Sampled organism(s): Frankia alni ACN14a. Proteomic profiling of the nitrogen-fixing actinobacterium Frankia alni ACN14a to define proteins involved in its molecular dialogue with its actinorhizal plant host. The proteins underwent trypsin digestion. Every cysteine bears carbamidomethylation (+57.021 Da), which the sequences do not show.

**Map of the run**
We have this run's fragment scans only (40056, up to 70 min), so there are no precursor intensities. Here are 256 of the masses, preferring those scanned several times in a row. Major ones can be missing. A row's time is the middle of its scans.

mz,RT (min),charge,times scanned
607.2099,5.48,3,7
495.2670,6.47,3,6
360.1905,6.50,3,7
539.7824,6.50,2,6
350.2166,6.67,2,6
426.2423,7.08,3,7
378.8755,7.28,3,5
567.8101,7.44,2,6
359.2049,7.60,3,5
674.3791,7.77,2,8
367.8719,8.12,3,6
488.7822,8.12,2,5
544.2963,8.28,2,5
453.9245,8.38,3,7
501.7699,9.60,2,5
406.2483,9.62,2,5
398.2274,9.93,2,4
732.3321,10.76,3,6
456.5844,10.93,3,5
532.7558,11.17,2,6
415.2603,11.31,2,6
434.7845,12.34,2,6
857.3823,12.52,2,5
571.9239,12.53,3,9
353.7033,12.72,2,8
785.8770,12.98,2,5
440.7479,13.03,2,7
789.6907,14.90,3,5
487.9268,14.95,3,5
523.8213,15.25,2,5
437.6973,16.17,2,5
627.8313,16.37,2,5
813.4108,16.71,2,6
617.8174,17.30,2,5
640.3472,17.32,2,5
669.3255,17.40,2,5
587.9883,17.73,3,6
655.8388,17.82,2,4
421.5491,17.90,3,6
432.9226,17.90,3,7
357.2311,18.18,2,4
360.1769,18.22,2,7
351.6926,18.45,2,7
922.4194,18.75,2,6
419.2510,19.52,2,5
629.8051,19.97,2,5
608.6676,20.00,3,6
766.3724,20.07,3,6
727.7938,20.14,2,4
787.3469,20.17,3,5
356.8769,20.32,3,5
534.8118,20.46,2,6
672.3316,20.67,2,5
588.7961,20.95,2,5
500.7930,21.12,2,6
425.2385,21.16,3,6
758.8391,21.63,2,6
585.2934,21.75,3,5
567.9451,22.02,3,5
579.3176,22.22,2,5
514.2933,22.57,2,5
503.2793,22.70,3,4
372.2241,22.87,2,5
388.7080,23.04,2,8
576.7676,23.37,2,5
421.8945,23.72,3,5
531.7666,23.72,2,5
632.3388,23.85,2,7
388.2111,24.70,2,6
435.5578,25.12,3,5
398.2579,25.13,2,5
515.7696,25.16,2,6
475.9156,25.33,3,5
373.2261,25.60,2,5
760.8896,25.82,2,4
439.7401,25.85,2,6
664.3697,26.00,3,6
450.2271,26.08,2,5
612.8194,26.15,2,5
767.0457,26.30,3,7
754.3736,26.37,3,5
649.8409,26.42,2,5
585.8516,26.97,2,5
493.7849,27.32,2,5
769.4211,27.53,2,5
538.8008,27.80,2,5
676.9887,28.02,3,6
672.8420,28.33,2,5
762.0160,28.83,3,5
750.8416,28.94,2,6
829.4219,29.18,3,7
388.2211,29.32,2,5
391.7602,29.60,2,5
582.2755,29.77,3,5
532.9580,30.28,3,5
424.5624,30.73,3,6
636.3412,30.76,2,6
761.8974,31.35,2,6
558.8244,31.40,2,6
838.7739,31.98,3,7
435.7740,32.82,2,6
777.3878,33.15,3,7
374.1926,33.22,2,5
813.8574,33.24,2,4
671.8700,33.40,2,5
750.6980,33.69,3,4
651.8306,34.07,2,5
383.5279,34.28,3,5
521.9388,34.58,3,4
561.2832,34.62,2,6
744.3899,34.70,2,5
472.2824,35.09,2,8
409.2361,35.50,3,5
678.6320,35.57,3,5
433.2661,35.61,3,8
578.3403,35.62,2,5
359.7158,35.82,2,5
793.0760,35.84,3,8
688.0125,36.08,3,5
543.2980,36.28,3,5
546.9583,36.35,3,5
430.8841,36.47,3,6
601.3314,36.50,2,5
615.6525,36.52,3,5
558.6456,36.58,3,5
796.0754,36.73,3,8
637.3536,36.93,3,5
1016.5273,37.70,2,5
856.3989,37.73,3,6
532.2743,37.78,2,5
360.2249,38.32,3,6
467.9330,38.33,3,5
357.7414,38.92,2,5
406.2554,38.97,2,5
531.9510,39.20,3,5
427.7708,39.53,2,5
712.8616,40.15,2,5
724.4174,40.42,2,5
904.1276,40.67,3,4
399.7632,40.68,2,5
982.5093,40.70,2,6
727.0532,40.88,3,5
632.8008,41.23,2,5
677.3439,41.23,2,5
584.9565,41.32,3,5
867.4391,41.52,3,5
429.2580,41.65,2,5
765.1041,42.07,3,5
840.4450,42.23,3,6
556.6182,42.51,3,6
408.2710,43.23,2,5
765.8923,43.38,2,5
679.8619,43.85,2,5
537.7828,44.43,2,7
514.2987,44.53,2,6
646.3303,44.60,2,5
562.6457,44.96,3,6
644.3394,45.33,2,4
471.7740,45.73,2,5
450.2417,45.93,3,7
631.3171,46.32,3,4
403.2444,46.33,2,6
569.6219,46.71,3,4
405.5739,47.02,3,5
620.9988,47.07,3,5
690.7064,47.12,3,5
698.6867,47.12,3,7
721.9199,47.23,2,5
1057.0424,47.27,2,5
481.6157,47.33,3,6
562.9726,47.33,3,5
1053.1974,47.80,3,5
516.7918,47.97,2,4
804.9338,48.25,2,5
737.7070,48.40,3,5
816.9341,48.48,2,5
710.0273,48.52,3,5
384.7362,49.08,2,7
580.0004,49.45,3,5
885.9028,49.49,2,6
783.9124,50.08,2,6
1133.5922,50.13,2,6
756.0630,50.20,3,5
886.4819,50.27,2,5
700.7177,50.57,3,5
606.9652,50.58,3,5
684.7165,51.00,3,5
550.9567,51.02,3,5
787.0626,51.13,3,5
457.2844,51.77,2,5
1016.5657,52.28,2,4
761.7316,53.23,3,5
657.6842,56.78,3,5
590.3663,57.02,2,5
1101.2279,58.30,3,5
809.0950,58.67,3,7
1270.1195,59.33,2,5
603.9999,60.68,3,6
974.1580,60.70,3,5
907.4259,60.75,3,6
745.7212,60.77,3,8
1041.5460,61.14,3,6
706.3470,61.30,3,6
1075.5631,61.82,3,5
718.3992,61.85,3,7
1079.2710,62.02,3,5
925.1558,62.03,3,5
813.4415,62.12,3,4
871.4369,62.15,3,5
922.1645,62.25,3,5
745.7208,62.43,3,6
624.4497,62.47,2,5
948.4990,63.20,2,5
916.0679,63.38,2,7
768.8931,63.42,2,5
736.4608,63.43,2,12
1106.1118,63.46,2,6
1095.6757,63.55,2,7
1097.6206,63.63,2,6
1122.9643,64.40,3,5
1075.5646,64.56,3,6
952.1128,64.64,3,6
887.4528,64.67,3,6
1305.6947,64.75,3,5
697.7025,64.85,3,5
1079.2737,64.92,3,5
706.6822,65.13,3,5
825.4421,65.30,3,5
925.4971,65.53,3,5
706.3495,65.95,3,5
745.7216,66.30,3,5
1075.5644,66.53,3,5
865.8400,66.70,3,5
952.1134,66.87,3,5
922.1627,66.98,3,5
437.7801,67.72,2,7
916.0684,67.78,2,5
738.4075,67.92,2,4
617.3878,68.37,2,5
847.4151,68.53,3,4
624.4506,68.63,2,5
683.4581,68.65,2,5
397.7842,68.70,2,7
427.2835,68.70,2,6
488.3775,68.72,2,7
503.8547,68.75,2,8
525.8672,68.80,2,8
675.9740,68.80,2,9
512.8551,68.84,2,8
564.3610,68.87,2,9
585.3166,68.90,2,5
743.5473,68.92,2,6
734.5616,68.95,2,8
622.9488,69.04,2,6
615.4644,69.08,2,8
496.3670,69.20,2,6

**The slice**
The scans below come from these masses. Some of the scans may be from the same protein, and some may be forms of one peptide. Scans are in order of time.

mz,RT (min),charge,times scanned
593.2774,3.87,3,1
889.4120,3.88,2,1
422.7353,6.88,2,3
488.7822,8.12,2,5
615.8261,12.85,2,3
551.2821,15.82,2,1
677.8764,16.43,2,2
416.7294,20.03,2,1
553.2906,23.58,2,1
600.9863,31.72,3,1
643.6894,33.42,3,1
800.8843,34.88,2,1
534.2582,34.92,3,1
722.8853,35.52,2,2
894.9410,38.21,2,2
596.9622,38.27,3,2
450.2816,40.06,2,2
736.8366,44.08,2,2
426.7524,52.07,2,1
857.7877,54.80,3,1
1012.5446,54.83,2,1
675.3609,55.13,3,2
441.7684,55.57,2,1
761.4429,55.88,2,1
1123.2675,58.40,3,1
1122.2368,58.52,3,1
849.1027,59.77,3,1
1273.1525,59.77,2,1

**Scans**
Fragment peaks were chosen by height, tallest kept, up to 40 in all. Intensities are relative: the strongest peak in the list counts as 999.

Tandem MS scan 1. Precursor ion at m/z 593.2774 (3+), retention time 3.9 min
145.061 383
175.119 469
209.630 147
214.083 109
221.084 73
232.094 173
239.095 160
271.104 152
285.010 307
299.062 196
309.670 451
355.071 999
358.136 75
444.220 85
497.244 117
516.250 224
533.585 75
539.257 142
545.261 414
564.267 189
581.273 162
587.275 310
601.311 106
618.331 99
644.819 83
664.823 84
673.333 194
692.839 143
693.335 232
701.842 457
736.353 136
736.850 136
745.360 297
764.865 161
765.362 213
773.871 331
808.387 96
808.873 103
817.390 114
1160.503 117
Fragment annotation: 175.119 (y1 +R) | 209.630 (y3^2 +SR) | 618.331 (y5 +AE) | 309.670 (y5^2) | 444.220 (y8^2 +PGD) | 601.311 (y11^2 +TGR) | 644.819 (y12^2 +S) | 673.333 (y13^2 +G) | 701.842 (y14^2 +G) | 745.360 (y15^2 +S) | 773.871 (y16^2 +G) | 516.250 (y16^3) | 817.390 (y17^2 +S) | 545.261 (y17^3) | 564.267 (y18^3 +G) | 145.061 (b2 +SG) | 232.094 (b3 +S) | 1160.503 (b14) | 664.823 (y13-NH3^2) | 692.839 (y14-H2O^2) | 693.335 (y14-NH3^2) | 736.353 (y15-H2O^2) | 736.850 (y15-NH3^2) | 764.865 (y16-H2O^2) | 765.362 (y16-NH3^2) | 808.387 (y17-H2O^2) | 808.873 (y17-NH3^2) | 214.083 (b3-H2O) | 271.104 (b4-H2O) | 358.136 (b5-H2O) | 587.275 (prec-H2O^3)
Best match: SGSGSGGSTGRPGDAESRR, 99%
Source protein: Proteasome-associated ATPase (arc, Q0RLU1)

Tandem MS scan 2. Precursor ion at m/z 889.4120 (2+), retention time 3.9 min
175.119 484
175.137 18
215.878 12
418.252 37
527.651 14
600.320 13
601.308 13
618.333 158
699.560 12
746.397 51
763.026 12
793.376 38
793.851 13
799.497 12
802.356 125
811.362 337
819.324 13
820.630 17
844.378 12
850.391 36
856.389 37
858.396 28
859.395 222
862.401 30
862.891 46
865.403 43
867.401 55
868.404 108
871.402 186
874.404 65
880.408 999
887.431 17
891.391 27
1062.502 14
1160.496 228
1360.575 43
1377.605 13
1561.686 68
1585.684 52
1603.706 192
Same neutral mass as scan 1, at another charge and at about the same time. Recurring here: scan 1's b14, y1, y5 and y11^2.
Fragment annotation: 175.119 (y1 +R) | 418.252 (y3 +SR) | 618.333 (y5 +AE) | 887.431 (y8 +PGD) | 601.308 (y11^2 +TGR) | 891.391 (b11) | 1160.496 (b14 +PGD) | 1360.575 (b16 +AE) | 1603.706 (b18 +SR) | 802.356 (b18^2) | 600.320 (y5-H2O) | 1585.684 (b18-H2O) | 793.851 (b18-NH3^2) | 880.408 (prec-H2O^2)
Best match: SGSGSGGSTGRPGDAESRR, 90%
Source protein: Proteasome-associated ATPase (arc, Q0RLU1)

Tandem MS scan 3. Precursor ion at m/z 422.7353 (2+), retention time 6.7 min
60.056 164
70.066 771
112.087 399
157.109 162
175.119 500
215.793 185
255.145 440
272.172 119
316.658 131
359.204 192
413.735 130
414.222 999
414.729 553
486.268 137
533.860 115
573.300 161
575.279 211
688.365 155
Fragment annotation: 175.119 (y1 +R) | 272.172 (y2 +P) | 359.204 (y3 +S) | 575.279 (y5 +SE) | 688.365 (y6 +L) | 486.268 (b4) | 573.300 (b5 +S) | 157.109 (y1-H2O) | 255.145 (y2-NH3) | 413.735 (prec-H2O^2) | 414.222 (prec-NH3^2) | 70.066 (imm(P)) | 112.087 (imm(R-NH3))
Best match: RLSESPR, 99%
Source protein: Proteasome-associated ATPase (arc, Q0RLU1)

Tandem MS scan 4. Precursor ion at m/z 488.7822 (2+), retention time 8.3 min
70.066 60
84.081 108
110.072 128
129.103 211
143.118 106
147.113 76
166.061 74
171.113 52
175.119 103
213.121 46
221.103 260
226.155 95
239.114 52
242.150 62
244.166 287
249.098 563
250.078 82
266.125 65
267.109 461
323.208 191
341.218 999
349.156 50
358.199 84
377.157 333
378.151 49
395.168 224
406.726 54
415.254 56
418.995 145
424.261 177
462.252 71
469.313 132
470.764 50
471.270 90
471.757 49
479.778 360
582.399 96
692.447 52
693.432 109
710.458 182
Fragment annotation: 147.113 (y1 +K) | 244.166 (y2 +P) | 341.218 (y3 +P) | 469.313 (y4 +K) | 582.399 (y5 +L) | 710.458 (y6 +Q) | 424.261 (y7^2 +H) | 267.109 (b2 +EH) | 395.168 (b3 +Q) | 129.103 (y1-H2O) | 226.155 (y2-H2O) | 323.208 (y3-H2O) | 693.432 (y6-NH3) | 249.098 (b2-H2O) | 377.157 (b3-H2O) | 358.199 (b6-H2O^2) | 406.726 (b7-H2O^2) | 239.114 (a2) | 479.778 (prec-H2O^2) | 242.150 (internal QL) | 266.125 (internal HQ) | 70.066 (imm(P)) | 84.081 (imm(K-NH3)) | 110.072 (imm(H))
Best match: EHQLKPPK, 99%
Source protein: Proteasome-associated ATPase (arc, Q0RLU1)

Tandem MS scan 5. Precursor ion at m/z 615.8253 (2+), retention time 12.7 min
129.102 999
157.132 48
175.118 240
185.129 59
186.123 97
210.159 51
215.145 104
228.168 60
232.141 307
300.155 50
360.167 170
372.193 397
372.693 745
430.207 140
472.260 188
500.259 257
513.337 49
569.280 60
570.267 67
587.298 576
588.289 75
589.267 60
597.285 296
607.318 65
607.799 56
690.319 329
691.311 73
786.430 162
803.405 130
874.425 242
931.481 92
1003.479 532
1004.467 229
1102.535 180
Fragment annotation: 175.118 (y1 +R) | 232.141 (y2 +G) | 589.267 (y6) | 690.319 (y7 +T) | 803.405 (y8 +I) | 874.425 (y9 +A) | 1003.479 (y10 +E) | 1102.535 (y11 +V) | 228.168 (b2 +KV) | 500.259 (b10^2) | 210.159 (b2-H2O) | 607.318 (prec-NH3^2) | 300.155 (internal VEA)
Best match: KVEAITGQGN(+0.98)GR, 95%
Source protein: Proteasome-associated ATPase (arc, Q0RLU1)

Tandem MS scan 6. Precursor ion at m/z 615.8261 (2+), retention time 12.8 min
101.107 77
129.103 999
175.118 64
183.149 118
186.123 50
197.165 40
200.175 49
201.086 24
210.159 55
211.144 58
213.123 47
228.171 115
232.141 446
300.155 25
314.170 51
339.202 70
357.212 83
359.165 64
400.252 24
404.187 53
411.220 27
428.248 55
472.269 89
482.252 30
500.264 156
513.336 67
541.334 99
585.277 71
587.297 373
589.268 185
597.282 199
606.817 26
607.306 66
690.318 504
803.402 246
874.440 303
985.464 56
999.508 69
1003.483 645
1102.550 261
Same precursor as scan 5 and at about the same time. Recurring here: scan 5's y1, y2, y6, y7, y8, y9, y10 and y11.
Fragment annotation: 175.118 (y1 +R) | 232.141 (y2 +G) | 404.187 (y4 +GN(+0.98)) | 589.268 (y6 +GQ) | 690.318 (y7 +T) | 803.402 (y8 +I) | 874.440 (y9 +A) | 1003.483 (y10 +E) | 1102.550 (y11 +V) | 228.171 (b2 +KV) | 357.212 (b3 +E) | 428.248 (b4 +A) | 541.334 (b5 +I) | 999.508 (b10) | 500.264 (b10^2) | 985.464 (y10-H2O) | 210.159 (b2-H2O) | 211.144 (b2-NH3) | 339.202 (b3-H2O) | 411.220 (b4-NH3) | 101.107 (a1) | 200.175 (a2) | 400.252 (a4) | 513.336 (a5) | 606.817 (prec-H2O^2) | 607.306 (prec-NH3^2) | 201.086 (internal EA) | 300.155 (internal VEA) | 314.170 (internal EAI)
Best match: KVEAITGQGN(+0.98)GR, 99%
Source protein: Proteasome-associated ATPase (arc, Q0RLU1)

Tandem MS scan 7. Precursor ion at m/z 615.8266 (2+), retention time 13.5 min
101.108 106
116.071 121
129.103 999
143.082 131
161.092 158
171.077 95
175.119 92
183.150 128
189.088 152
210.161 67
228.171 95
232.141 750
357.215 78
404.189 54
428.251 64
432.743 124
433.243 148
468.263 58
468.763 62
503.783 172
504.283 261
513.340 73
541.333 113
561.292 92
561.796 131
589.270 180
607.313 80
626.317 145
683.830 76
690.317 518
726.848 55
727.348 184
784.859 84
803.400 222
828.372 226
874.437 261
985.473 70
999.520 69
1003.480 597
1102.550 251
Same precursor as scan 6. Recurring here: that scan's y2, y4, y6, y7, y8, y9, y10 and y11.
Fragment annotation: 175.119 (y1 +R) | 232.141 (y2 +G) | 404.189 (y4 +GN(+0.98)) | 589.270 (y6 +GQ) | 690.317 (y7 +T) | 803.400 (y8 +I) | 874.437 (y9 +A) | 1003.480 (y10 +E) | 1102.550 (y11 +V) | 228.171 (b2 +KV) | 357.215 (b3 +E) | 428.251 (b4 +A) | 541.333 (b5 +I) | 999.520 (b10) | 985.473 (y10-H2O) | 210.161 (b2-H2O) | 101.108 (a1) | 513.340 (a5) | 607.313 (prec-NH3^2)
Best match: KVEAITGQGN(+0.98)GR, 99%
Source protein: Proteasome-associated ATPase (arc, Q0RLU1)

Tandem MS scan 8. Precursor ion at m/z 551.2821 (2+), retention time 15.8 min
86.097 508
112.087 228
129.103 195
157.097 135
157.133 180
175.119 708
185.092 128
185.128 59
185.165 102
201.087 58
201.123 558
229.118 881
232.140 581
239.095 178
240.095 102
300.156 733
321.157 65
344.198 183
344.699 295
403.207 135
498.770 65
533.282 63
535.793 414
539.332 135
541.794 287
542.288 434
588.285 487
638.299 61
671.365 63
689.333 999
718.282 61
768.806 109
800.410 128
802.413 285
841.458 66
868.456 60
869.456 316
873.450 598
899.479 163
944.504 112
Fragment annotation: 175.119 (y1 +R) | 232.140 (y2 +G) | 403.207 (y4 +GN) | 588.285 (y6 +GQ) | 689.333 (y7 +T) | 802.413 (y8 +I) | 873.450 (y9 +A) | 229.118 (b2 +VE) | 300.156 (b3 +A) | 201.123 (a2) | 157.133 (internal AI-CO) | 185.128 (internal AI) | 201.087 (internal EA) | 86.097 (imm(L/I)) | 112.087 (imm(R-NH3))
Best match: VEAITGQGNGR, 90%
Source protein: Proteasome-associated ATPase (arc, Q0RLU1)

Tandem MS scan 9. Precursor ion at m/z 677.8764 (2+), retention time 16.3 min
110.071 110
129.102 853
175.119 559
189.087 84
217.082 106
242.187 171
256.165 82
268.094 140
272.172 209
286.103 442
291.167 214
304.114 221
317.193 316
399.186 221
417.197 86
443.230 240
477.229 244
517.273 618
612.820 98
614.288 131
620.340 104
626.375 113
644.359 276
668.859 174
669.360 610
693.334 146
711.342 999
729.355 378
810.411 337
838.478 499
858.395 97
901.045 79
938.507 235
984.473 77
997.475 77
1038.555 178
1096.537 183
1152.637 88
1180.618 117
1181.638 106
Fragment annotation: 175.119 (y1 +R) | 317.193 (y3 +AA) | 517.273 (y5 +AE) | 729.355 (y7 +PD) | 443.230 (y8^2 +R) | 242.187 (b2 +IK) | 838.478 (b7) | 1038.555 (b9 +AE) | 614.288 (y6-H2O) | 711.342 (y7-H2O) | 997.475 (y9-NH3) | 1096.537 (y10-NH3) | 612.820 (y11-NH3^2) | 669.360 (prec-NH3^2)
Best match: IKVERPDAEAAR, 99%
Source protein: Proteasome-associated ATPase (arc, Q0RLU1)
Probably co-isolated: DTSLKVPHGESGK/2 at m/z 677.85, with 217.082 (b2) | 291.167 (y3) | 304.114 (b3) | 417.197 (b4) | 477.229 (y5) | 644.359 (b6) | 810.411 (y8) | 938.507 (y9)

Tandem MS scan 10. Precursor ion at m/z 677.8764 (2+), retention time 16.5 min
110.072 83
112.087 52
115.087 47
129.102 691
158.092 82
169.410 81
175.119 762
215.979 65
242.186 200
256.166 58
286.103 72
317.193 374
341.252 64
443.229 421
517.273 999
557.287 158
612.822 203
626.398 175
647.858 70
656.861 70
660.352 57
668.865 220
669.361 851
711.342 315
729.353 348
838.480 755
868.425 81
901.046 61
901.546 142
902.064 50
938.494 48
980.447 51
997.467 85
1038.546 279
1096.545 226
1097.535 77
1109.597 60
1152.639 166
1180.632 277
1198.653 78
The same precursor as scan 9 and at about the same time. Shared peaks include scan 9's b2, b7, b9, y1, y3, y5, y7 and y8^2.
Fragment annotation: 175.119 (y1 +R) | 317.193 (y3 +AA) | 517.273 (y5 +AE) | 729.353 (y7 +PD) | 443.229 (y8^2 +R) | 557.287 (y10^2 +VE) | 242.186 (b2 +IK) | 341.252 (b3 +V) | 626.398 (b5 +ER) | 838.480 (b7 +PD) | 1038.546 (b9 +AE) | 1109.597 (b10 +A) | 1180.632 (b11 +A) | 158.092 (y1-NH3) | 711.342 (y7-H2O) | 868.425 (y8-NH3) | 997.467 (y9-NH3) | 1096.545 (y10-NH3) | 612.822 (y11-NH3^2) | 1152.639 (a11) | 668.865 (prec-H2O^2) | 669.361 (prec-NH3^2) | 112.087 (imm(R-NH3))
Best match: IKVERPDAEAAR, 99%
Source protein: Proteasome-associated ATPase (arc, Q0RLU1)

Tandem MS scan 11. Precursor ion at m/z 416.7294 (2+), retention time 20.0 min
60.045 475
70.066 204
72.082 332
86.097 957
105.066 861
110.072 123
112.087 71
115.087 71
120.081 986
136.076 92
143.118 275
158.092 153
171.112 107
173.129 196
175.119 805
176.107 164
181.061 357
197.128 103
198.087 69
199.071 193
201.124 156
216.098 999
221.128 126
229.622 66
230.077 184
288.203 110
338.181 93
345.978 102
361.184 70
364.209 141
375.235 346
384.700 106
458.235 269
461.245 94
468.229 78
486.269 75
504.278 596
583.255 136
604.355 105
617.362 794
Fragment annotation: 175.119 (y1 +R) | 288.203 (y2 +I) | 375.235 (y3 +S) | 504.278 (y4 +E) | 617.362 (y5 +I) | 216.098 (b2 +SQ) | 158.092 (y1-NH3) | 486.269 (y4-H2O) | 364.209 (y6-H2O^2) | 198.087 (b2-H2O) | 199.071 (b2-NH3) | 60.045 (a1) | 173.129 (internal SI-CO) | 201.124 (internal SI) | 86.097 (imm(L/I)) | 112.087 (imm(R-NH3))
Best match: SQIESIR, 99%
Source protein: Proteasome-associated ATPase (arc, Q0RLU1)

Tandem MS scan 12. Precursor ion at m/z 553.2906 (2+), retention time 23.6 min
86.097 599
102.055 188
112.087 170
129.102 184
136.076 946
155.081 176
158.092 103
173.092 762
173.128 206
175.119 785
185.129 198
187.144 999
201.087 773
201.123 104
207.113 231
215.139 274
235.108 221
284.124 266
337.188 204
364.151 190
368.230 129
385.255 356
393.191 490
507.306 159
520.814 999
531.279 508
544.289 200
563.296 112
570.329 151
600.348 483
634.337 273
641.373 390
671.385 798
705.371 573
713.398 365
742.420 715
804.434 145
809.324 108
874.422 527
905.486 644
Fragment annotation: 175.119 (y1 +R) | 563.296 (y4 +M(+15.99)IQ) | 634.337 (y5 +A) | 705.371 (y6 +A) | 804.434 (y7 +V) | 905.486 (y8 +T) | 201.087 (b2 +EA) | 158.092 (y1-NH3) | 641.373 (y6-CH4SO) | 284.124 (b3-H2O) | 102.055 (a1) | 173.092 (a2) | 86.097 (imm(L/I)) | 112.087 (imm(R-NH3))
Best match: EATVAAM(+15.99)IQR, 90%
Source protein: Proteasome-associated ATPase (arc, Q0RLU1)
Probably co-isolated: AEYAASQPLR/2 at m/z 553.29, with 364.151 (b3) | 385.255 (y3) | 600.348 (y5) | 671.385 (y6) | 742.420 (y7)

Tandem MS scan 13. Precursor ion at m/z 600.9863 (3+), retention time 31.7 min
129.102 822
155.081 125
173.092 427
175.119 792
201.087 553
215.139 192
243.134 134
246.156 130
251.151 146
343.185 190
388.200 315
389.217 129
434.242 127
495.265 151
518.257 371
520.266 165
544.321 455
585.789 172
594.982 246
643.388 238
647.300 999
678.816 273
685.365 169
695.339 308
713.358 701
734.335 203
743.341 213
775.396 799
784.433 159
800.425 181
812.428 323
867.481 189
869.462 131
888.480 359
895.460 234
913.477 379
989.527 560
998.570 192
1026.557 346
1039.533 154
Fragment annotation: 175.119 (y1 +R) | 389.217 (y3 +VD) | 518.257 (y4 +E) | 647.300 (y5 +E) | 775.396 (y6 +K) | 388.200 (y6^2) | 888.480 (y7 +L) | 989.527 (y8 +T) | 495.265 (y8^2) | 201.087 (b2 +EA) | 713.358 (b6) | 812.428 (b7 +V) | 913.477 (b8 +T) | 1026.557 (b9 +L) | 895.460 (b8-H2O) | 173.092 (a2) | 685.365 (a6) | 784.433 (a7) | 998.570 (a9) | 594.982 (prec-H2O^3) | 215.139 (internal TL)
Best match: EARDQIVTLKEEVDR, 99%
Source protein: Proteasome-associated ATPase (arc, Q0RLU1)
Probably co-isolated: AEIEGEMGDSHVGLQAR/3 at m/z 600.28, with 246.156 (y2) | 544.321 (y5) | 643.388 (y6) | 867.481 (y8) | 1039.533 (y10)

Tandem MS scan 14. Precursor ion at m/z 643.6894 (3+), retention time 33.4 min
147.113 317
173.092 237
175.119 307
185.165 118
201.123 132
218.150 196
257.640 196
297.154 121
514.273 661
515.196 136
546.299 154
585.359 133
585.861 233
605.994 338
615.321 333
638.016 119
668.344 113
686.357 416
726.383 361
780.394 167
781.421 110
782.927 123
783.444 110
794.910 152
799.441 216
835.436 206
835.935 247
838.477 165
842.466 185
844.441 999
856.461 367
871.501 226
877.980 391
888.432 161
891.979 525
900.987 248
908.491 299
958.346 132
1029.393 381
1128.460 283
Fragment annotation: 147.113 (y1 +K) | 218.150 (y2 +A) | 546.299 (y10^2) | 794.910 (y14^2) | 844.441 (y15^2 +V) | 908.491 (y16^2 +K) | 605.994 (y16^3) | 838.477 (b7) | 726.383 (b13^2) | 782.927 (b14^2 +I) | 856.461 (b15^2 +F) | 891.979 (b16^2 +A) | 201.123 (y2-NH3) | 835.436 (y15-H2O^2) | 835.935 (y15-NH3^2) | 638.016 (prec-NH3^3)
Best match: IKVERPDAEAARDIFAK, 99%
Source protein: Proteasome-associated ATPase (arc, Q0RLU1)
Probably co-isolated: MDDSTHAAEAVIATPAGNR/3 at m/z 642.97, with 175.119 (y1) | 514.273 (y5) | 615.321 (y6) | 686.357 (y7) | 799.441 (y8) | 1029.393 (b10) | 1128.460 (b11)

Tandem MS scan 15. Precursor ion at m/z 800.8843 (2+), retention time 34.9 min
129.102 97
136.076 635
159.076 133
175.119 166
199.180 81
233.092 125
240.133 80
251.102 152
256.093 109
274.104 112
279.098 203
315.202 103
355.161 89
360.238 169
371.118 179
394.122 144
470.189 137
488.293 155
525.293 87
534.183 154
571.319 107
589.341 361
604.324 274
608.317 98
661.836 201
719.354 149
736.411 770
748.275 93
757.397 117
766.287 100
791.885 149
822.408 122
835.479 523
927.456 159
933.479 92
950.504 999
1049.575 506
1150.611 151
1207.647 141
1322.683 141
Fragment annotation: 360.238 (y3 +GRK) | 488.293 (y4 +Q) | 589.341 (y5 +T) | 736.411 (y6 +F) | 835.479 (y7 +V) | 950.504 (y8 +D) | 1049.575 (y9 +V) | 525.293 (y9^2) | 1150.611 (y10 +T) | 1207.647 (y11 +G) | 604.324 (y11^2) | 1322.683 (y12 +D) | 661.836 (y12^2) | 719.354 (y13^2 +D) | 279.098 (b2 +YD) | 394.122 (b3 +D) | 766.287 (b7) | 129.102 (y1-H2O) | 933.479 (y8-NH3) | 534.183 (b5-H2O) | 748.275 (b7-H2O) | 251.102 (a2) | 791.885 (prec-H2O^2) | 159.076 (internal GT) | 256.093 (internal DGT-H2O) | 274.104 (internal DGT) | 136.076 (imm(Y))
Best match: YDDGTVDVFTQGRK, 99%
Source protein: Proteasome-associated ATPase (arc, Q0RLU1)

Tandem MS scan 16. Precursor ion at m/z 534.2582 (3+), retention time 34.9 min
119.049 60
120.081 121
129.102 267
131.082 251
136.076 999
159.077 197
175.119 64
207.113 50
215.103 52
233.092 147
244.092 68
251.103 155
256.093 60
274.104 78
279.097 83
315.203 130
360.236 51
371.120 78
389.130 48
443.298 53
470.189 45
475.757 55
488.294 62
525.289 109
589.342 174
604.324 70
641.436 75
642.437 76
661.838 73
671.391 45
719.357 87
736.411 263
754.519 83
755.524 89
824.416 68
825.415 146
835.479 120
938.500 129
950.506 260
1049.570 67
Same neutral mass as scan 15, in a different charge state and at about the same time. Recurring here: that scan's y6, y7, y8, y9, y9^2, y11^2, y12^2 and y13^2.
Fragment annotation: 360.236 (y3 +GRK) | 488.294 (y4 +Q) | 589.342 (y5 +T) | 736.411 (y6 +F) | 835.479 (y7 +V) | 950.506 (y8 +D) | 475.757 (y8^2) | 1049.570 (y9 +V) | 525.289 (y9^2) | 604.324 (y11^2 +GT) | 661.838 (y12^2 +D) | 719.357 (y13^2 +D) | 279.097 (b2 +YD) | 129.102 (y1-H2O) | 251.103 (a2) | 215.103 (internal VD) | 256.093 (internal DGT-H2O) | 274.104 (internal DGT) | 389.130 (internal DDGT) | 120.081 (imm(F)) | 136.076 (imm(Y))
Best match: YDDGTVDVFTQGRK, 99%
Source protein: Proteasome-associated ATPase (arc, Q0RLU1)
Probably co-isolated: SAVDQTEIIVVKPAK/3 at m/z 533.31, with 159.077 (b2) | 315.203 (y3) | 443.298 (y4) | 641.436 (y6) | 754.519 (y7)

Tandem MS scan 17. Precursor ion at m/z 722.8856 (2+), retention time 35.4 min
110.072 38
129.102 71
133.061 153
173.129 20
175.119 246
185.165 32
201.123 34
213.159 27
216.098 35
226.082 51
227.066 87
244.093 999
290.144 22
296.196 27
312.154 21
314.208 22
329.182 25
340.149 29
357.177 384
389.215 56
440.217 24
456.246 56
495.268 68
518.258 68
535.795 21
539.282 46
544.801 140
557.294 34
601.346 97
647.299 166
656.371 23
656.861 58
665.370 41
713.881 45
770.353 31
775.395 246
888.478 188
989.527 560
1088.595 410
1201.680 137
Against scan 13, this peptide measures about 356.18 Da lighter. Recurring here: scan 13's y1, y3, y4, y5, y6, y7, y8 and y8^2. Shifted by that mass: scan 13's b6 to 357.177 (b3 here), b7 to 456.246 (b4 here), b8 to 557.294 (b5 here).
Fragment annotation: 175.119 (y1 +R) | 290.144 (y2 +D) | 389.215 (y3 +V) | 518.258 (y4 +E) | 647.299 (y5 +E) | 775.395 (y6 +K) | 888.478 (y7 +L) | 989.527 (y8 +T) | 495.268 (y8^2) | 1088.595 (y9 +V) | 544.801 (y9^2) | 1201.680 (y10 +I) | 601.346 (y10^2) | 665.370 (y11^2 +Q) | 244.093 (b2 +DQ) | 357.177 (b3 +I) | 456.246 (b4 +V) | 557.294 (b5 +T) | 535.795 (y9-H2O^2) | 656.371 (y11-H2O^2) | 656.861 (y11-NH3^2) | 226.082 (b2-H2O) | 227.066 (b2-NH3) | 340.149 (b3-NH3) | 539.282 (b5-H2O) | 216.098 (a2) | 329.182 (a3) | 713.881 (prec-H2O^2) | 173.129 (internal VT-CO) | 185.165 (internal IV-CO) | 201.123 (internal VT) | 213.159 (internal IV) | 296.196 (internal IVT-H2O) | 314.208 (internal IVT)
Best match: DQIVTLKEEVDR, 99%
Source protein: Proteasome-associated ATPase (arc, Q0RLU1)

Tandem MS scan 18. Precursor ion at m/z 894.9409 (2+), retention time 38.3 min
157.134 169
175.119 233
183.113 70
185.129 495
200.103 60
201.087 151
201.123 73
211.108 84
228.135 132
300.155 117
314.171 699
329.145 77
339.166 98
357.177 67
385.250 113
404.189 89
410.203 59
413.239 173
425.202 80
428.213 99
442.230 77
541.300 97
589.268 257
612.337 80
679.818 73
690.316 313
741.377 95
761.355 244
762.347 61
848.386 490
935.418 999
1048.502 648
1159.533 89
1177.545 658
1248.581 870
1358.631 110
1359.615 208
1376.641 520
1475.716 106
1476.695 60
Fragment annotation: 175.119 (y1 +R) | 404.189 (y3 +ND) | 589.268 (y5 +GQ) | 690.316 (y6 +T) | 761.355 (y7 +A) | 848.386 (y8 +S) | 935.418 (y9 +S) | 1048.502 (y10 +L) | 1177.545 (y11 +E) | 1248.581 (y12 +A) | 1376.641 (y13 +Q) | 1475.716 (y14 +V) | 185.129 (b2 +LA) | 314.171 (b3 +E) | 413.239 (b4 +V) | 541.300 (b5 +Q) | 612.337 (b6 +A) | 741.377 (b7 +E) | 1159.533 (y11-H2O) | 1358.631 (y13-H2O) | 1359.615 (y13-NH3) | 679.818 (y13-H2O^2) | 157.134 (a2) | 183.113 (internal LS-H2O) | 200.103 (internal QA) | 201.087 (internal AE) | 201.123 (internal LS) | 228.135 (internal VQ) | 300.155 (internal AEV) | 329.145 (internal QAE) | 339.166 (internal EVQ-H2O) | 357.177 (internal EVQ) | 428.213 (internal AEVQ) | 442.230 (internal QAEL)
Best match: LAEVQAELSSATGQNDR, 99%
Source protein: Proteasome-associated ATPase (arc, Q0RLU1)

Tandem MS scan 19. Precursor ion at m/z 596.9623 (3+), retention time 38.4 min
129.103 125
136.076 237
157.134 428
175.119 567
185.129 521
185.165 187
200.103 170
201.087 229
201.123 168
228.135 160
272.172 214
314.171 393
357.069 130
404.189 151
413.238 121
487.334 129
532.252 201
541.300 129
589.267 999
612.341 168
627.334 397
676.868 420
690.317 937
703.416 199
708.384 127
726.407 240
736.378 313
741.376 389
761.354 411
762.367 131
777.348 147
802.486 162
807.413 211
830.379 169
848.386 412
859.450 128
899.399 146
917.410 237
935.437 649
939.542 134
The same neutral mass as scan 18, at another charge and at about the same time. The peaks in common include scan 18's b6, b7, y1, y3, y5, y6, y7 and y8.
Fragment annotation: 175.119 (y1 +R) | 404.189 (y3 +ND) | 532.252 (y4 +Q) | 589.267 (y5 +G) | 690.317 (y6 +T) | 761.354 (y7 +A) | 848.386 (y8 +S) | 185.129 (b2 +LA) | 314.171 (b3 +E) | 413.238 (b4 +V) | 541.300 (b5 +Q) | 612.341 (b6 +A) | 741.376 (b7 +E) | 830.379 (y8-H2O) | 917.410 (y9-H2O) | 157.134 (a2) | 200.103 (internal QA) | 201.087 (internal AE) | 201.123 (internal LS) | 228.135 (internal VQ)
Best match: LAEVQAELSSATGQNDR, 99%
Source protein: Proteasome-associated ATPase (arc, Q0RLU1)

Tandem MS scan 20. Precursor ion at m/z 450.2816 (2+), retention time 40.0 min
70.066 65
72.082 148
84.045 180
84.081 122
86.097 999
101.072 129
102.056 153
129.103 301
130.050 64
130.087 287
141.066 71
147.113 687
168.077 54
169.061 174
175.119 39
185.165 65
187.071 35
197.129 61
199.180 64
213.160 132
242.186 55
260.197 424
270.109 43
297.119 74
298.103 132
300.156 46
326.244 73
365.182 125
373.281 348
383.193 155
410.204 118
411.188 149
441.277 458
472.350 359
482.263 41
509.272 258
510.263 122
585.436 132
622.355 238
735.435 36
Fragment annotation: 147.113 (y1 +K) | 260.197 (y2 +L) | 373.281 (y3 +L) | 472.350 (y4 +V) | 585.436 (y5 +I) | 129.103 (y1-H2O) | 130.087 (y1-NH3) | 242.186 (y2-H2O) | 168.077 (b2-H2O) | 169.061 (b2-NH3) | 297.119 (b3-H2O) | 298.103 (b3-NH3) | 410.204 (b4-H2O) | 411.188 (b4-NH3) | 509.272 (b5-H2O) | 622.355 (b6-H2O) | 735.435 (b7-H2O) | 101.072 (a1) | 441.277 (prec-H2O^2) | 185.165 (internal IV-CO) | 187.071 (internal GE) | 213.160 (internal IV) | 300.156 (internal GEI) | 326.244 (internal IVL) | 72.082 (imm(V)) | 84.045 (imm(E-H2O)) | 84.081 (imm(K-NH3)) | 86.097 (imm(L/I)) | 102.056 (imm(E))
Best match: QGEIVLLK, 99%
Source protein: Proteasome-associated ATPase (arc, Q0RLU1)

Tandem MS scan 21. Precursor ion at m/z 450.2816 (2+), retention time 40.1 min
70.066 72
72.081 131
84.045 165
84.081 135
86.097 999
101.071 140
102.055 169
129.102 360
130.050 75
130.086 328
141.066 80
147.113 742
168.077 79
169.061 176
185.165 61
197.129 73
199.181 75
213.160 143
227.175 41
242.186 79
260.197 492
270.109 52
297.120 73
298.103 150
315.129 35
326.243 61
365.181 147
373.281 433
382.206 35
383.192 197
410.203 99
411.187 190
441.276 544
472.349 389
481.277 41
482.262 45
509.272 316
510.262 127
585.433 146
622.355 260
The same precursor as scan 20 and at about the same time. The peaks in common include scan 20's y1, y2, y3, y4 and y5.
Fragment annotation: 147.113 (y1 +K) | 260.197 (y2 +L) | 373.281 (y3 +L) | 472.349 (y4 +V) | 585.433 (y5 +I) | 315.129 (b3 +QGE) | 129.102 (y1-H2O) | 130.086 (y1-NH3) | 242.186 (y2-H2O) | 168.077 (b2-H2O) | 169.061 (b2-NH3) | 297.120 (b3-H2O) | 298.103 (b3-NH3) | 410.203 (b4-H2O) | 411.187 (b4-NH3) | 509.272 (b5-H2O) | 622.355 (b6-H2O) | 101.071 (a1) | 441.276 (prec-H2O^2) | 185.165 (internal IV-CO) | 199.181 (internal LL-CO) | 213.160 (internal IV) | 227.175 (internal LL) | 326.243 (internal IVL) | 72.081 (imm(V)) | 84.045 (imm(E-H2O)) | 84.081 (imm(K-NH3)) | 86.097 (imm(L/I)) | 102.055 (imm(E))
Best match: QGEIVLLK, 99%
Source protein: Proteasome-associated ATPase (arc, Q0RLU1)

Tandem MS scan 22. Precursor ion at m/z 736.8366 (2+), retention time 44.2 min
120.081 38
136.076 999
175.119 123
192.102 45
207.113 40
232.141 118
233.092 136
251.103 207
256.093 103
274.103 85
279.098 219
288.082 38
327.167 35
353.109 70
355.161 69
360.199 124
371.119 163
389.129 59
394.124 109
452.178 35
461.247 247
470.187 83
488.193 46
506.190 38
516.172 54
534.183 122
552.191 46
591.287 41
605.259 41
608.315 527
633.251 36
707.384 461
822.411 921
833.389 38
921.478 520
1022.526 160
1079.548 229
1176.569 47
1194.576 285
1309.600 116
Against scan 16, the neutral mass is about 128.09 Da lighter. Shared peaks include scan 16's b2. Shifted by that mass: that scan's y3 to 232.141 (y2 here), y4 to 360.199 (y3 here), y5 to 461.247 (y4 here), y6 to 608.315 (y5 here), y7 to 707.384 (y6 here).
Fragment annotation: 175.119 (y1 +R) | 232.141 (y2 +G) | 360.199 (y3 +Q) | 461.247 (y4 +T) | 608.315 (y5 +F) | 707.384 (y6 +V) | 822.411 (y7 +D) | 921.478 (y8 +V) | 1022.526 (y9 +T) | 1079.548 (y10 +G) | 1194.576 (y11 +D) | 1309.600 (y12 +D) | 279.098 (b2 +YD) | 394.124 (b3 +D) | 552.191 (b5 +GT) | 591.287 (y5-NH3) | 1176.569 (y11-H2O) | 534.183 (b5-H2O) | 633.251 (b6-H2O) | 251.103 (a2) | 256.093 (internal DGT-H2O) | 274.103 (internal DGT) | 288.082 (internal DDG) | 389.129 (internal DDGT) | 120.081 (imm(F)) | 136.076 (imm(Y))
Best match: YDDGTVDVFTQGR, 99%
Source protein: Proteasome-associated ATPase (arc, Q0RLU1)

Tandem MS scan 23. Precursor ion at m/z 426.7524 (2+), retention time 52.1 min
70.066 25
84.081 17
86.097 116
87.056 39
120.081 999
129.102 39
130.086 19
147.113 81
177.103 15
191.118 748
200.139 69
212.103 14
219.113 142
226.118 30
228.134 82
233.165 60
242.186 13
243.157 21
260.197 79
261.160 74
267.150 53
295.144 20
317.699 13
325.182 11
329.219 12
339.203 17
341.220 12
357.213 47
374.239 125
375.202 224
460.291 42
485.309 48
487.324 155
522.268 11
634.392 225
Fragment annotation: 147.113 (y1 +K) | 260.197 (y2 +I) | 374.239 (y3 +N) | 487.324 (y4 +L) | 634.392 (y5 +F) | 317.699 (y5^2) | 219.113 (b2 +AF) | 129.102 (y1-H2O) | 130.086 (y1-NH3) | 242.186 (y2-H2O) | 357.213 (y3-NH3) | 191.118 (a2) | 200.139 (internal LN-CO) | 228.134 (internal LN) | 233.165 (internal FL-CO) | 261.160 (internal FL) | 267.150 (internal FF-CO) | 295.144 (internal FF) | 341.220 (internal LNI) | 375.202 (internal FLN) | 522.268 (internal FFLN) | 84.081 (imm(K-NH3)) | 86.097 (imm(L/I)) | 87.056 (imm(N)) | 120.081 (imm(F))
Best match: AFFLNIK, 99%
Source protein: Proteasome-associated ATPase (arc, Q0RLU1)

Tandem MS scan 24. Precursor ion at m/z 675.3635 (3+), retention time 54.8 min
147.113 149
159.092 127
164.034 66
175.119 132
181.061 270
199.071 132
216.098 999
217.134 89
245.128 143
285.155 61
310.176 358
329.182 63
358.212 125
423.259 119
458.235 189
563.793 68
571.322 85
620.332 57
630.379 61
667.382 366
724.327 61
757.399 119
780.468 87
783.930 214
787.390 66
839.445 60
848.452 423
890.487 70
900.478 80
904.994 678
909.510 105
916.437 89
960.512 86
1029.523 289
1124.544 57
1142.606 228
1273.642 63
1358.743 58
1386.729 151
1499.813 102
Fragment annotation: 147.113 (y1 +K) | 310.176 (y2 +Y) | 423.259 (y3 +L) | 667.382 (y5 +PF) | 780.468 (y6 +L) | 909.510 (y7 +E) | 783.930 (y13^2) | 848.452 (y14^2 +E) | 904.994 (y15^2 +I) | 216.098 (b2 +SQ) | 329.182 (b3 +I) | 839.445 (y14-H2O^2) | 960.512 (y16-NH3^2) | 199.071 (b2-NH3) | 217.134 (internal PF-CO) | 245.128 (internal PF) | 358.212 (internal LPF) | 458.235 (internal RDSV)
Best match: SQIESIRDSVELPFLYK, 99%
Source protein: Proteasome-associated ATPase (arc, Q0RLU1)

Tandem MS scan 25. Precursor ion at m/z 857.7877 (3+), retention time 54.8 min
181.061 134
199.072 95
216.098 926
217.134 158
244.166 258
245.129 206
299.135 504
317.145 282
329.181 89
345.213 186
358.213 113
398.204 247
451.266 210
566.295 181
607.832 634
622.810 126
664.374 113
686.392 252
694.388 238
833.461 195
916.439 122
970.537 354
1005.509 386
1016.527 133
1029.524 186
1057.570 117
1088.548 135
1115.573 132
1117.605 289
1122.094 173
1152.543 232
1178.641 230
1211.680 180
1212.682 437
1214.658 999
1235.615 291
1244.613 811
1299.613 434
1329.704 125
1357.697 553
Against scan 24, the neutral mass is about 547.27 Da heavier. Shared peaks include scan 24's b2 and b3. Shifted by that mass, divided by the ion's charge: scan 24's y1 to 694.388 (y5 here), y3 to 970.537 (y7 here), y5 to 1214.658 (y9 here), y13^2 to 1057.570 (y17^2 here), y14^2 to 1122.094 (y18^2 here).
Fragment annotation: 451.266 (y3 +LYR) | 566.295 (y4 +D) | 694.388 (y5 +K) | 970.537 (y7 +LY) | 1117.605 (y8 +F) | 1214.658 (y9 +P) | 607.832 (y9^2) | 664.374 (y10^2 +L) | 1057.570 (y17^2) | 1122.094 (y18^2 +E) | 1178.641 (y19^2 +I) | 216.098 (b2 +SQ) | 329.181 (b3 +I) | 1115.573 (b10) | 1244.613 (b11 +E) | 622.810 (b11^2) | 1357.697 (b12 +L) | 199.072 (b2-NH3) | 1329.704 (a12) | 217.134 (internal PF-CO) | 245.129 (internal PF) | 358.213 (internal LPF)
Best match: SQIESIRDSVELPFLYKDLYR, 99%
Source protein: Proteasome-associated ATPase (arc, Q0RLU1)
Probably co-isolated: SQTVFMGDFPLM(+15.99)TPK/2 at m/z 857.91, with 244.166 (y2) | 317.145 (b3) | 345.213 (y3) | 1152.543 (y10) | 1299.613 (y11)

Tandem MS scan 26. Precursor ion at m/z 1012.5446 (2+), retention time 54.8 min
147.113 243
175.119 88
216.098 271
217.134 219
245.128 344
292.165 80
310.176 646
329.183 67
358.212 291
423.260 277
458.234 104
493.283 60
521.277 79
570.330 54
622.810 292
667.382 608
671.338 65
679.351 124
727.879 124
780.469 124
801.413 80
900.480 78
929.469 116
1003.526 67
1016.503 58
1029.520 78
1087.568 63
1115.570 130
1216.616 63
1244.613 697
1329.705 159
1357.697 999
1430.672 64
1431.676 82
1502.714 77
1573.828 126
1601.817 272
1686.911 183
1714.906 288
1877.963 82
The same neutral mass as scan 24, in a different charge state and at about the same time. Recurring here: scan 24's b2, b3, y1, y2, y3, y5 and y6.
Fragment annotation: 147.113 (y1 +K) | 310.176 (y2 +Y) | 423.260 (y3 +L) | 570.330 (y4 +F) | 667.382 (y5 +P) | 780.469 (y6 +L) | 216.098 (b2 +SQ) | 329.183 (b3 +I) | 929.469 (b8) | 1016.503 (b9 +S) | 1115.570 (b10 +V) | 1244.613 (b11 +E) | 622.810 (b11^2) | 1357.697 (b12 +L) | 679.351 (b12^2) | 727.879 (b13^2 +P) | 1601.817 (b14 +F) | 801.413 (b14^2) | 1714.906 (b15 +L) | 1877.963 (b16 +Y) | 292.165 (y2-H2O) | 1087.568 (a10) | 1216.616 (a11) | 1329.705 (a12) | 1573.828 (a14) | 1686.911 (a15) | 1003.526 (prec-H2O^2) | 217.134 (internal PF-CO) | 245.128 (internal PF) | 358.212 (internal LPF) | 458.234 (internal RDSV) | 521.277 (internal PFLY)
Best match: SQIESIRDSVELPFLYK, 90%
Source protein: Proteasome-associated ATPase (arc, Q0RLU1)

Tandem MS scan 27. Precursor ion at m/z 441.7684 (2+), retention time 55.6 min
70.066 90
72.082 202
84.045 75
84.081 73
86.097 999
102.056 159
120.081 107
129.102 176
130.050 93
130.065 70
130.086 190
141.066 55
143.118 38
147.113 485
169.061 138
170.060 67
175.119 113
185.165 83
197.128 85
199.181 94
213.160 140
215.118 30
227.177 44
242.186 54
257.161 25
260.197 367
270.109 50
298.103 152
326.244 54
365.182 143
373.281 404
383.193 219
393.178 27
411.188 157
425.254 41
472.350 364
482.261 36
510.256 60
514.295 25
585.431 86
Against scan 20, this peptide measures about 17.03 Da lighter. Recurring here: scan 20's y1, y2, y3, y4 and y5.
Fragment annotation: 147.113 (y1 +K) | 260.197 (y2 +L) | 373.281 (y3 +L) | 472.350 (y4 +V) | 585.431 (y5 +I) | 169.061 (b2 +(-17.03)-QG) | 298.103 (b3 +E) | 411.188 (b4 +I) | 510.256 (b5 +V) | 129.102 (y1-H2O) | 130.086 (y1-NH3) | 242.186 (y2-H2O) | 393.178 (b4-H2O) | 84.045 (a1) | 141.066 (a2) | 270.109 (a3) | 383.193 (a4) | 482.261 (a5) | 185.165 (internal IV-CO) | 199.181 (internal LL-CO) | 213.160 (internal IV) | 227.177 (internal LL) | 326.244 (internal IVL) | 72.082 (imm(V)) | 84.081 (imm(K-NH3)) | 86.097 (imm(L/I)) | 102.056 (imm(E))
Best match: (-17.03)-QGEIVLLK, 99%
Source protein: Proteasome-associated ATPase (arc, Q0RLU1)

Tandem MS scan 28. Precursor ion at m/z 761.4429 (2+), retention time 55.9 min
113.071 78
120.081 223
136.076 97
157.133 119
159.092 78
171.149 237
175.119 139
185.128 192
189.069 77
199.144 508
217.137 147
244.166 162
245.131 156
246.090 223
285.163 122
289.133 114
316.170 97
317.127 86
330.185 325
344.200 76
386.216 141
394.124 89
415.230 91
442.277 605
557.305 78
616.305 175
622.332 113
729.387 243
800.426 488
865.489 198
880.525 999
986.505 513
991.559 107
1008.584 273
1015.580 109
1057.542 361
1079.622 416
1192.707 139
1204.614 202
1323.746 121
Fragment annotation: 175.119 (y1 +R) | 442.277 (y4 +GPI) | 557.305 (y5 +D) | 880.525 (y8 +PLL) | 1008.584 (y9 +Q) | 1079.622 (y10 +A) | 1192.707 (y11 +L) | 1323.746 (y12 +M) | 199.144 (b2 +VV) | 330.185 (b3 +M) | 991.559 (y9-NH3) | 171.149 (a2) | 157.133 (internal LA-CO) | 185.128 (internal LA) | 217.137 (internal ML-CO) | 245.131 (internal ML) | 316.170 (internal MLA) | 344.200 (internal VML)
Best match: VVMLAQPLLDGPIR, 99%
Source protein: Proteasome-associated ATPase (arc, Q0RLU1)

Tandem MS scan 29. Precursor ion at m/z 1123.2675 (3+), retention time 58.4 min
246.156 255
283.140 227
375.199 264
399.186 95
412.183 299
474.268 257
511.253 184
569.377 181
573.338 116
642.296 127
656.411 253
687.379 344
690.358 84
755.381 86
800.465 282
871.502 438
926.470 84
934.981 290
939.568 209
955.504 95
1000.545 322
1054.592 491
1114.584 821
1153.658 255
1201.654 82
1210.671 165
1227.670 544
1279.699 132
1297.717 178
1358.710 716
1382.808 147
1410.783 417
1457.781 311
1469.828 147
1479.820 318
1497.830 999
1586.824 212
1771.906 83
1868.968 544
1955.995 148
Fragment annotation: 246.156 (y2 +AR) | 375.199 (y3 +E) | 474.268 (y4 +V) | 573.338 (y5 +V) | 687.379 (y6 +N) | 800.465 (y7 +L) | 871.502 (y8 +A) | 1000.545 (y9 +E) | 1114.584 (y10 +N) | 1227.670 (y11 +L) | 1358.710 (y12 +M) | 1457.781 (y13 +V) | 1586.824 (y14 +E) | 1771.906 (y16 +GQ) | 1868.968 (y17 +P) | 934.981 (y17^2) | 1955.995 (y18 +S) | 569.377 (b5) | 656.411 (b6 +S) | 939.568 (b9 +PSV) | 1054.592 (b10 +D) | 1153.658 (b11 +V) | 1210.671 (b12 +G) | 1297.717 (b13 +S) | 1497.830 (b15 +LS) | 926.470 (y17-NH3^2) | 1279.699 (b13-H2O) | 1479.820 (b15-H2O) | 1469.828 (a15) | 283.140 (internal PGQ) | 399.186 (internal PSVD) | 412.183 (internal PGQE) | 511.253 (internal PGQEV) | 642.296 (internal PGQEVM)
Best match: LRVTVSPSVDVGSLSPGQEVMLNEALNVVEAR picked at isotope +2, 99%
Source protein: Proteasome-associated ATPase (arc, Q0RLU1)

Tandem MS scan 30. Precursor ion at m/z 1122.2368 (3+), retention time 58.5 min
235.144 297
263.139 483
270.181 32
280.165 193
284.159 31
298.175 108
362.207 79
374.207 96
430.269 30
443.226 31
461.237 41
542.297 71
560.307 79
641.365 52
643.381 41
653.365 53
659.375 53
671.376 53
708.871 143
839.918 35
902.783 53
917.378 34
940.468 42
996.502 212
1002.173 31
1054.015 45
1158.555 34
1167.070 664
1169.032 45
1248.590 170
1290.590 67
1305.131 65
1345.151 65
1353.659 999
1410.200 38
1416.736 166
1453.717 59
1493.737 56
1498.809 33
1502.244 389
Fragment annotation: 1416.736 (y13) | 708.871 (y13^2) | 839.918 (y15^2 +FD) | 996.502 (y18^2 +LAE) | 1054.015 (y19^2 +D) | 1167.070 (y21^2 +PE) | 1248.590 (y22^2 +Y) | 1305.131 (y23^2 +L) | 1353.659 (y24^2 +P) | 1410.200 (y25^2 +L) | 1453.717 (y26^2 +S) | 1502.244 (y27^2 +P) | 263.139 (b2 +YV) | 362.207 (b3 +V) | 659.375 (b6 +PSL) | 1158.555 (y21-NH3^2) | 1345.151 (y24-NH3^2) | 1493.737 (y27-NH3^2) | 641.365 (b6-H2O) | 235.144 (a2) | 280.165 (internal PSL-H2O) | 284.159 (internal VPS) | 298.175 (internal PSL) | 374.207 (internal PLY) | 461.237 (internal LAEF) | 671.376 (internal PSLPLY)
Best match: YVVPSLPLYPEDLAEFDGNREATVAAMIQR, 90%
Source protein: Proteasome-associated ATPase (arc, Q0RLU1)

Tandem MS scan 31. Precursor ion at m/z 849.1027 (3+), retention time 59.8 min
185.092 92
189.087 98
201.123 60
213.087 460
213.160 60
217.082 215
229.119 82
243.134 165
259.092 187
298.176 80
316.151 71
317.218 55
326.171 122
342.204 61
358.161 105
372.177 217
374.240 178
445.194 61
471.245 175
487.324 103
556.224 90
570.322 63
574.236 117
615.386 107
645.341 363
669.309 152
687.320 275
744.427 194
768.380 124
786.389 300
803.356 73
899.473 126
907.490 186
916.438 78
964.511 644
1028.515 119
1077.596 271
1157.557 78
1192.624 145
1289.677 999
Fragment annotation: 317.218 (y3 +GLK) | 374.240 (y4 +G) | 487.324 (y5 +I) | 615.386 (y6 +Q) | 744.427 (y7 +E) | 907.490 (y8 +Y) | 964.511 (y9 +G) | 1077.596 (y10 +I) | 1192.624 (y11 +D) | 1289.677 (y12 +P) | 645.341 (y12^2) | 217.082 (b2 +SE) | 316.151 (b3 +V) | 445.194 (b4 +E) | 574.236 (b5 +E) | 687.320 (b6 +L) | 786.389 (b7 +V) | 899.473 (b8 +L) | 1028.515 (b9 +E) | 1157.557 (b10 +E) | 556.224 (b5-H2O) | 669.309 (b6-H2O) | 768.380 (b7-H2O) | 189.087 (a2) | 185.092 (internal PD-CO) | 201.123 (internal EV-CO) | 213.087 (internal PD) | 213.160 (internal LV) | 229.119 (internal EV) | 243.134 (internal EL) | 259.092 (internal EE) | 326.171 (internal EVP) | 342.204 (internal ELV) | 358.161 (internal EVE) | 372.177 (internal EEL) | 471.245 (internal VEEL)
Best match: SEVEELVLEEVPDIGYEQIGGLK, 99%
Source protein: Proteasome-associated ATPase (arc, Q0RLU1)

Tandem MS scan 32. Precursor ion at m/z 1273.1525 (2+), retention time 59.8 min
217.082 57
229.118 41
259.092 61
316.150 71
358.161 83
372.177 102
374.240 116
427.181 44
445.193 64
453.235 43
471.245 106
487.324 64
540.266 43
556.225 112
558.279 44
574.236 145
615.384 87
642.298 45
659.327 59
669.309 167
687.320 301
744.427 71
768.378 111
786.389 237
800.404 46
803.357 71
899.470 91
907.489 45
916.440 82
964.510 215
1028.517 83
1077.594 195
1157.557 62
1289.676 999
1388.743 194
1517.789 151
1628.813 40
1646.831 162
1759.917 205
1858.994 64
Same neutral mass as scan 31, in a different charge state and at about the same time. Recurring here: scan 31's y4, y5, y6, y7, y8, y9, y10 and y12.
Fragment annotation: 374.240 (y4) | 487.324 (y5 +I) | 615.384 (y6 +Q) | 744.427 (y7 +E) | 907.489 (y8 +Y) | 964.510 (y9 +G) | 1077.594 (y10 +I) | 1289.676 (y12 +PD) | 1388.743 (y13 +V) | 1517.789 (y14 +E) | 1646.831 (y15 +E) | 1759.917 (y16 +L) | 1858.994 (y17 +V) | 217.082 (b2 +SE) | 316.150 (b3 +V) | 445.193 (b4 +E) | 574.236 (b5 +E) | 687.320 (b6 +L) | 786.389 (b7 +V) | 899.470 (b8 +L) | 1028.517 (b9 +E) | 1157.557 (b10 +E) | 1628.813 (y15-H2O) | 427.181 (b4-H2O) | 556.225 (b5-H2O) | 669.309 (b6-H2O) | 768.378 (b7-H2O) | 659.327 (a6) | 229.118 (internal EV) | 259.092 (internal EE) | 358.161 (internal EVE) | 372.177 (internal EEL) | 471.245 (internal VEEL)
Best match: SEVEELVLEEVPDIGYEQIGGLK, 99%
Source protein: Proteasome-associated ATPase (arc, Q0RLU1)

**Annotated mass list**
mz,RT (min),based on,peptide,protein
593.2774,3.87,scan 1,SGSGSGGSTGRPGDAESRR,arc
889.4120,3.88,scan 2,SGSGSGGSTGRPGDAESRR,arc
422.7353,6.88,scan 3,RLSESPR,arc
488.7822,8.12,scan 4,EHQLKPPK,arc
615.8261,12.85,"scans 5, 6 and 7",KVEAITGQGN(+0.98)GR,arc
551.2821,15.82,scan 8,VEAITGQGNGR,arc
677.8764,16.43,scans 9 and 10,IKVERPDAEAAR,arc
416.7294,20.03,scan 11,SQIESIR,arc
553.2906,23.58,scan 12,EATVAAM(+15.99)IQR,arc
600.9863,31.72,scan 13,EARDQIVTLKEEVDR,arc
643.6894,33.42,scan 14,IKVERPDAEAARDIFAK,arc
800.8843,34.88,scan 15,YDDGTVDVFTQGRK,arc
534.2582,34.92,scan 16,YDDGTVDVFTQGRK,arc
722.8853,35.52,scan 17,DQIVTLKEEVDR,arc
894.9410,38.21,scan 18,LAEVQAELSSATGQNDR,arc
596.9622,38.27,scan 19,LAEVQAELSSATGQNDR,arc
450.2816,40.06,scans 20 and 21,QGEIVLLK,arc
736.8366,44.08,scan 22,YDDGTVDVFTQGR,arc
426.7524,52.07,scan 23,AFFLNIK,arc
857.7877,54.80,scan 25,SQIESIRDSVELPFLYKDLYR,arc
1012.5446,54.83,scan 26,SQIESIRDSVELPFLYK,arc
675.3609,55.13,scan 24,SQIESIRDSVELPFLYK,arc
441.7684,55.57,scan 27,(-17.03)-QGEIVLLK,arc
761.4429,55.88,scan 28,VVMLAQPLLDGPIR,arc
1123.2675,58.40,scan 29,LRVTVSPSVDVGSLSPGQEVMLNEALNVVEAR picked at isotope +2,arc
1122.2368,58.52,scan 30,YVVPSLPLYPEDLAEFDGNREATVAAMIQR,arc
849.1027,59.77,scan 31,SEVEELVLEEVPDIGYEQIGGLK,arc
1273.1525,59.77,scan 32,SEVEELVLEEVPDIGYEQIGGLK,arc

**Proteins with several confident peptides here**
- Scans 1, 2, 3, 4, 5, 6, 7, 8, 9, 10, 11, 12, 13, 14, 15, 16, 17, 18, 19, 20, 21, 22, 23, 24, 25, 26, 27, 28, 29, 30, 31 and 32: 22 peptides of Proteasome-associated ATPase (arc, Q0RLU1). These scans cover residues 6-24, 51-57, 66-82, 89-103, 118-163, 168-175, 195-208, 229-280, 306-324 and 426-472 of its 601 residues.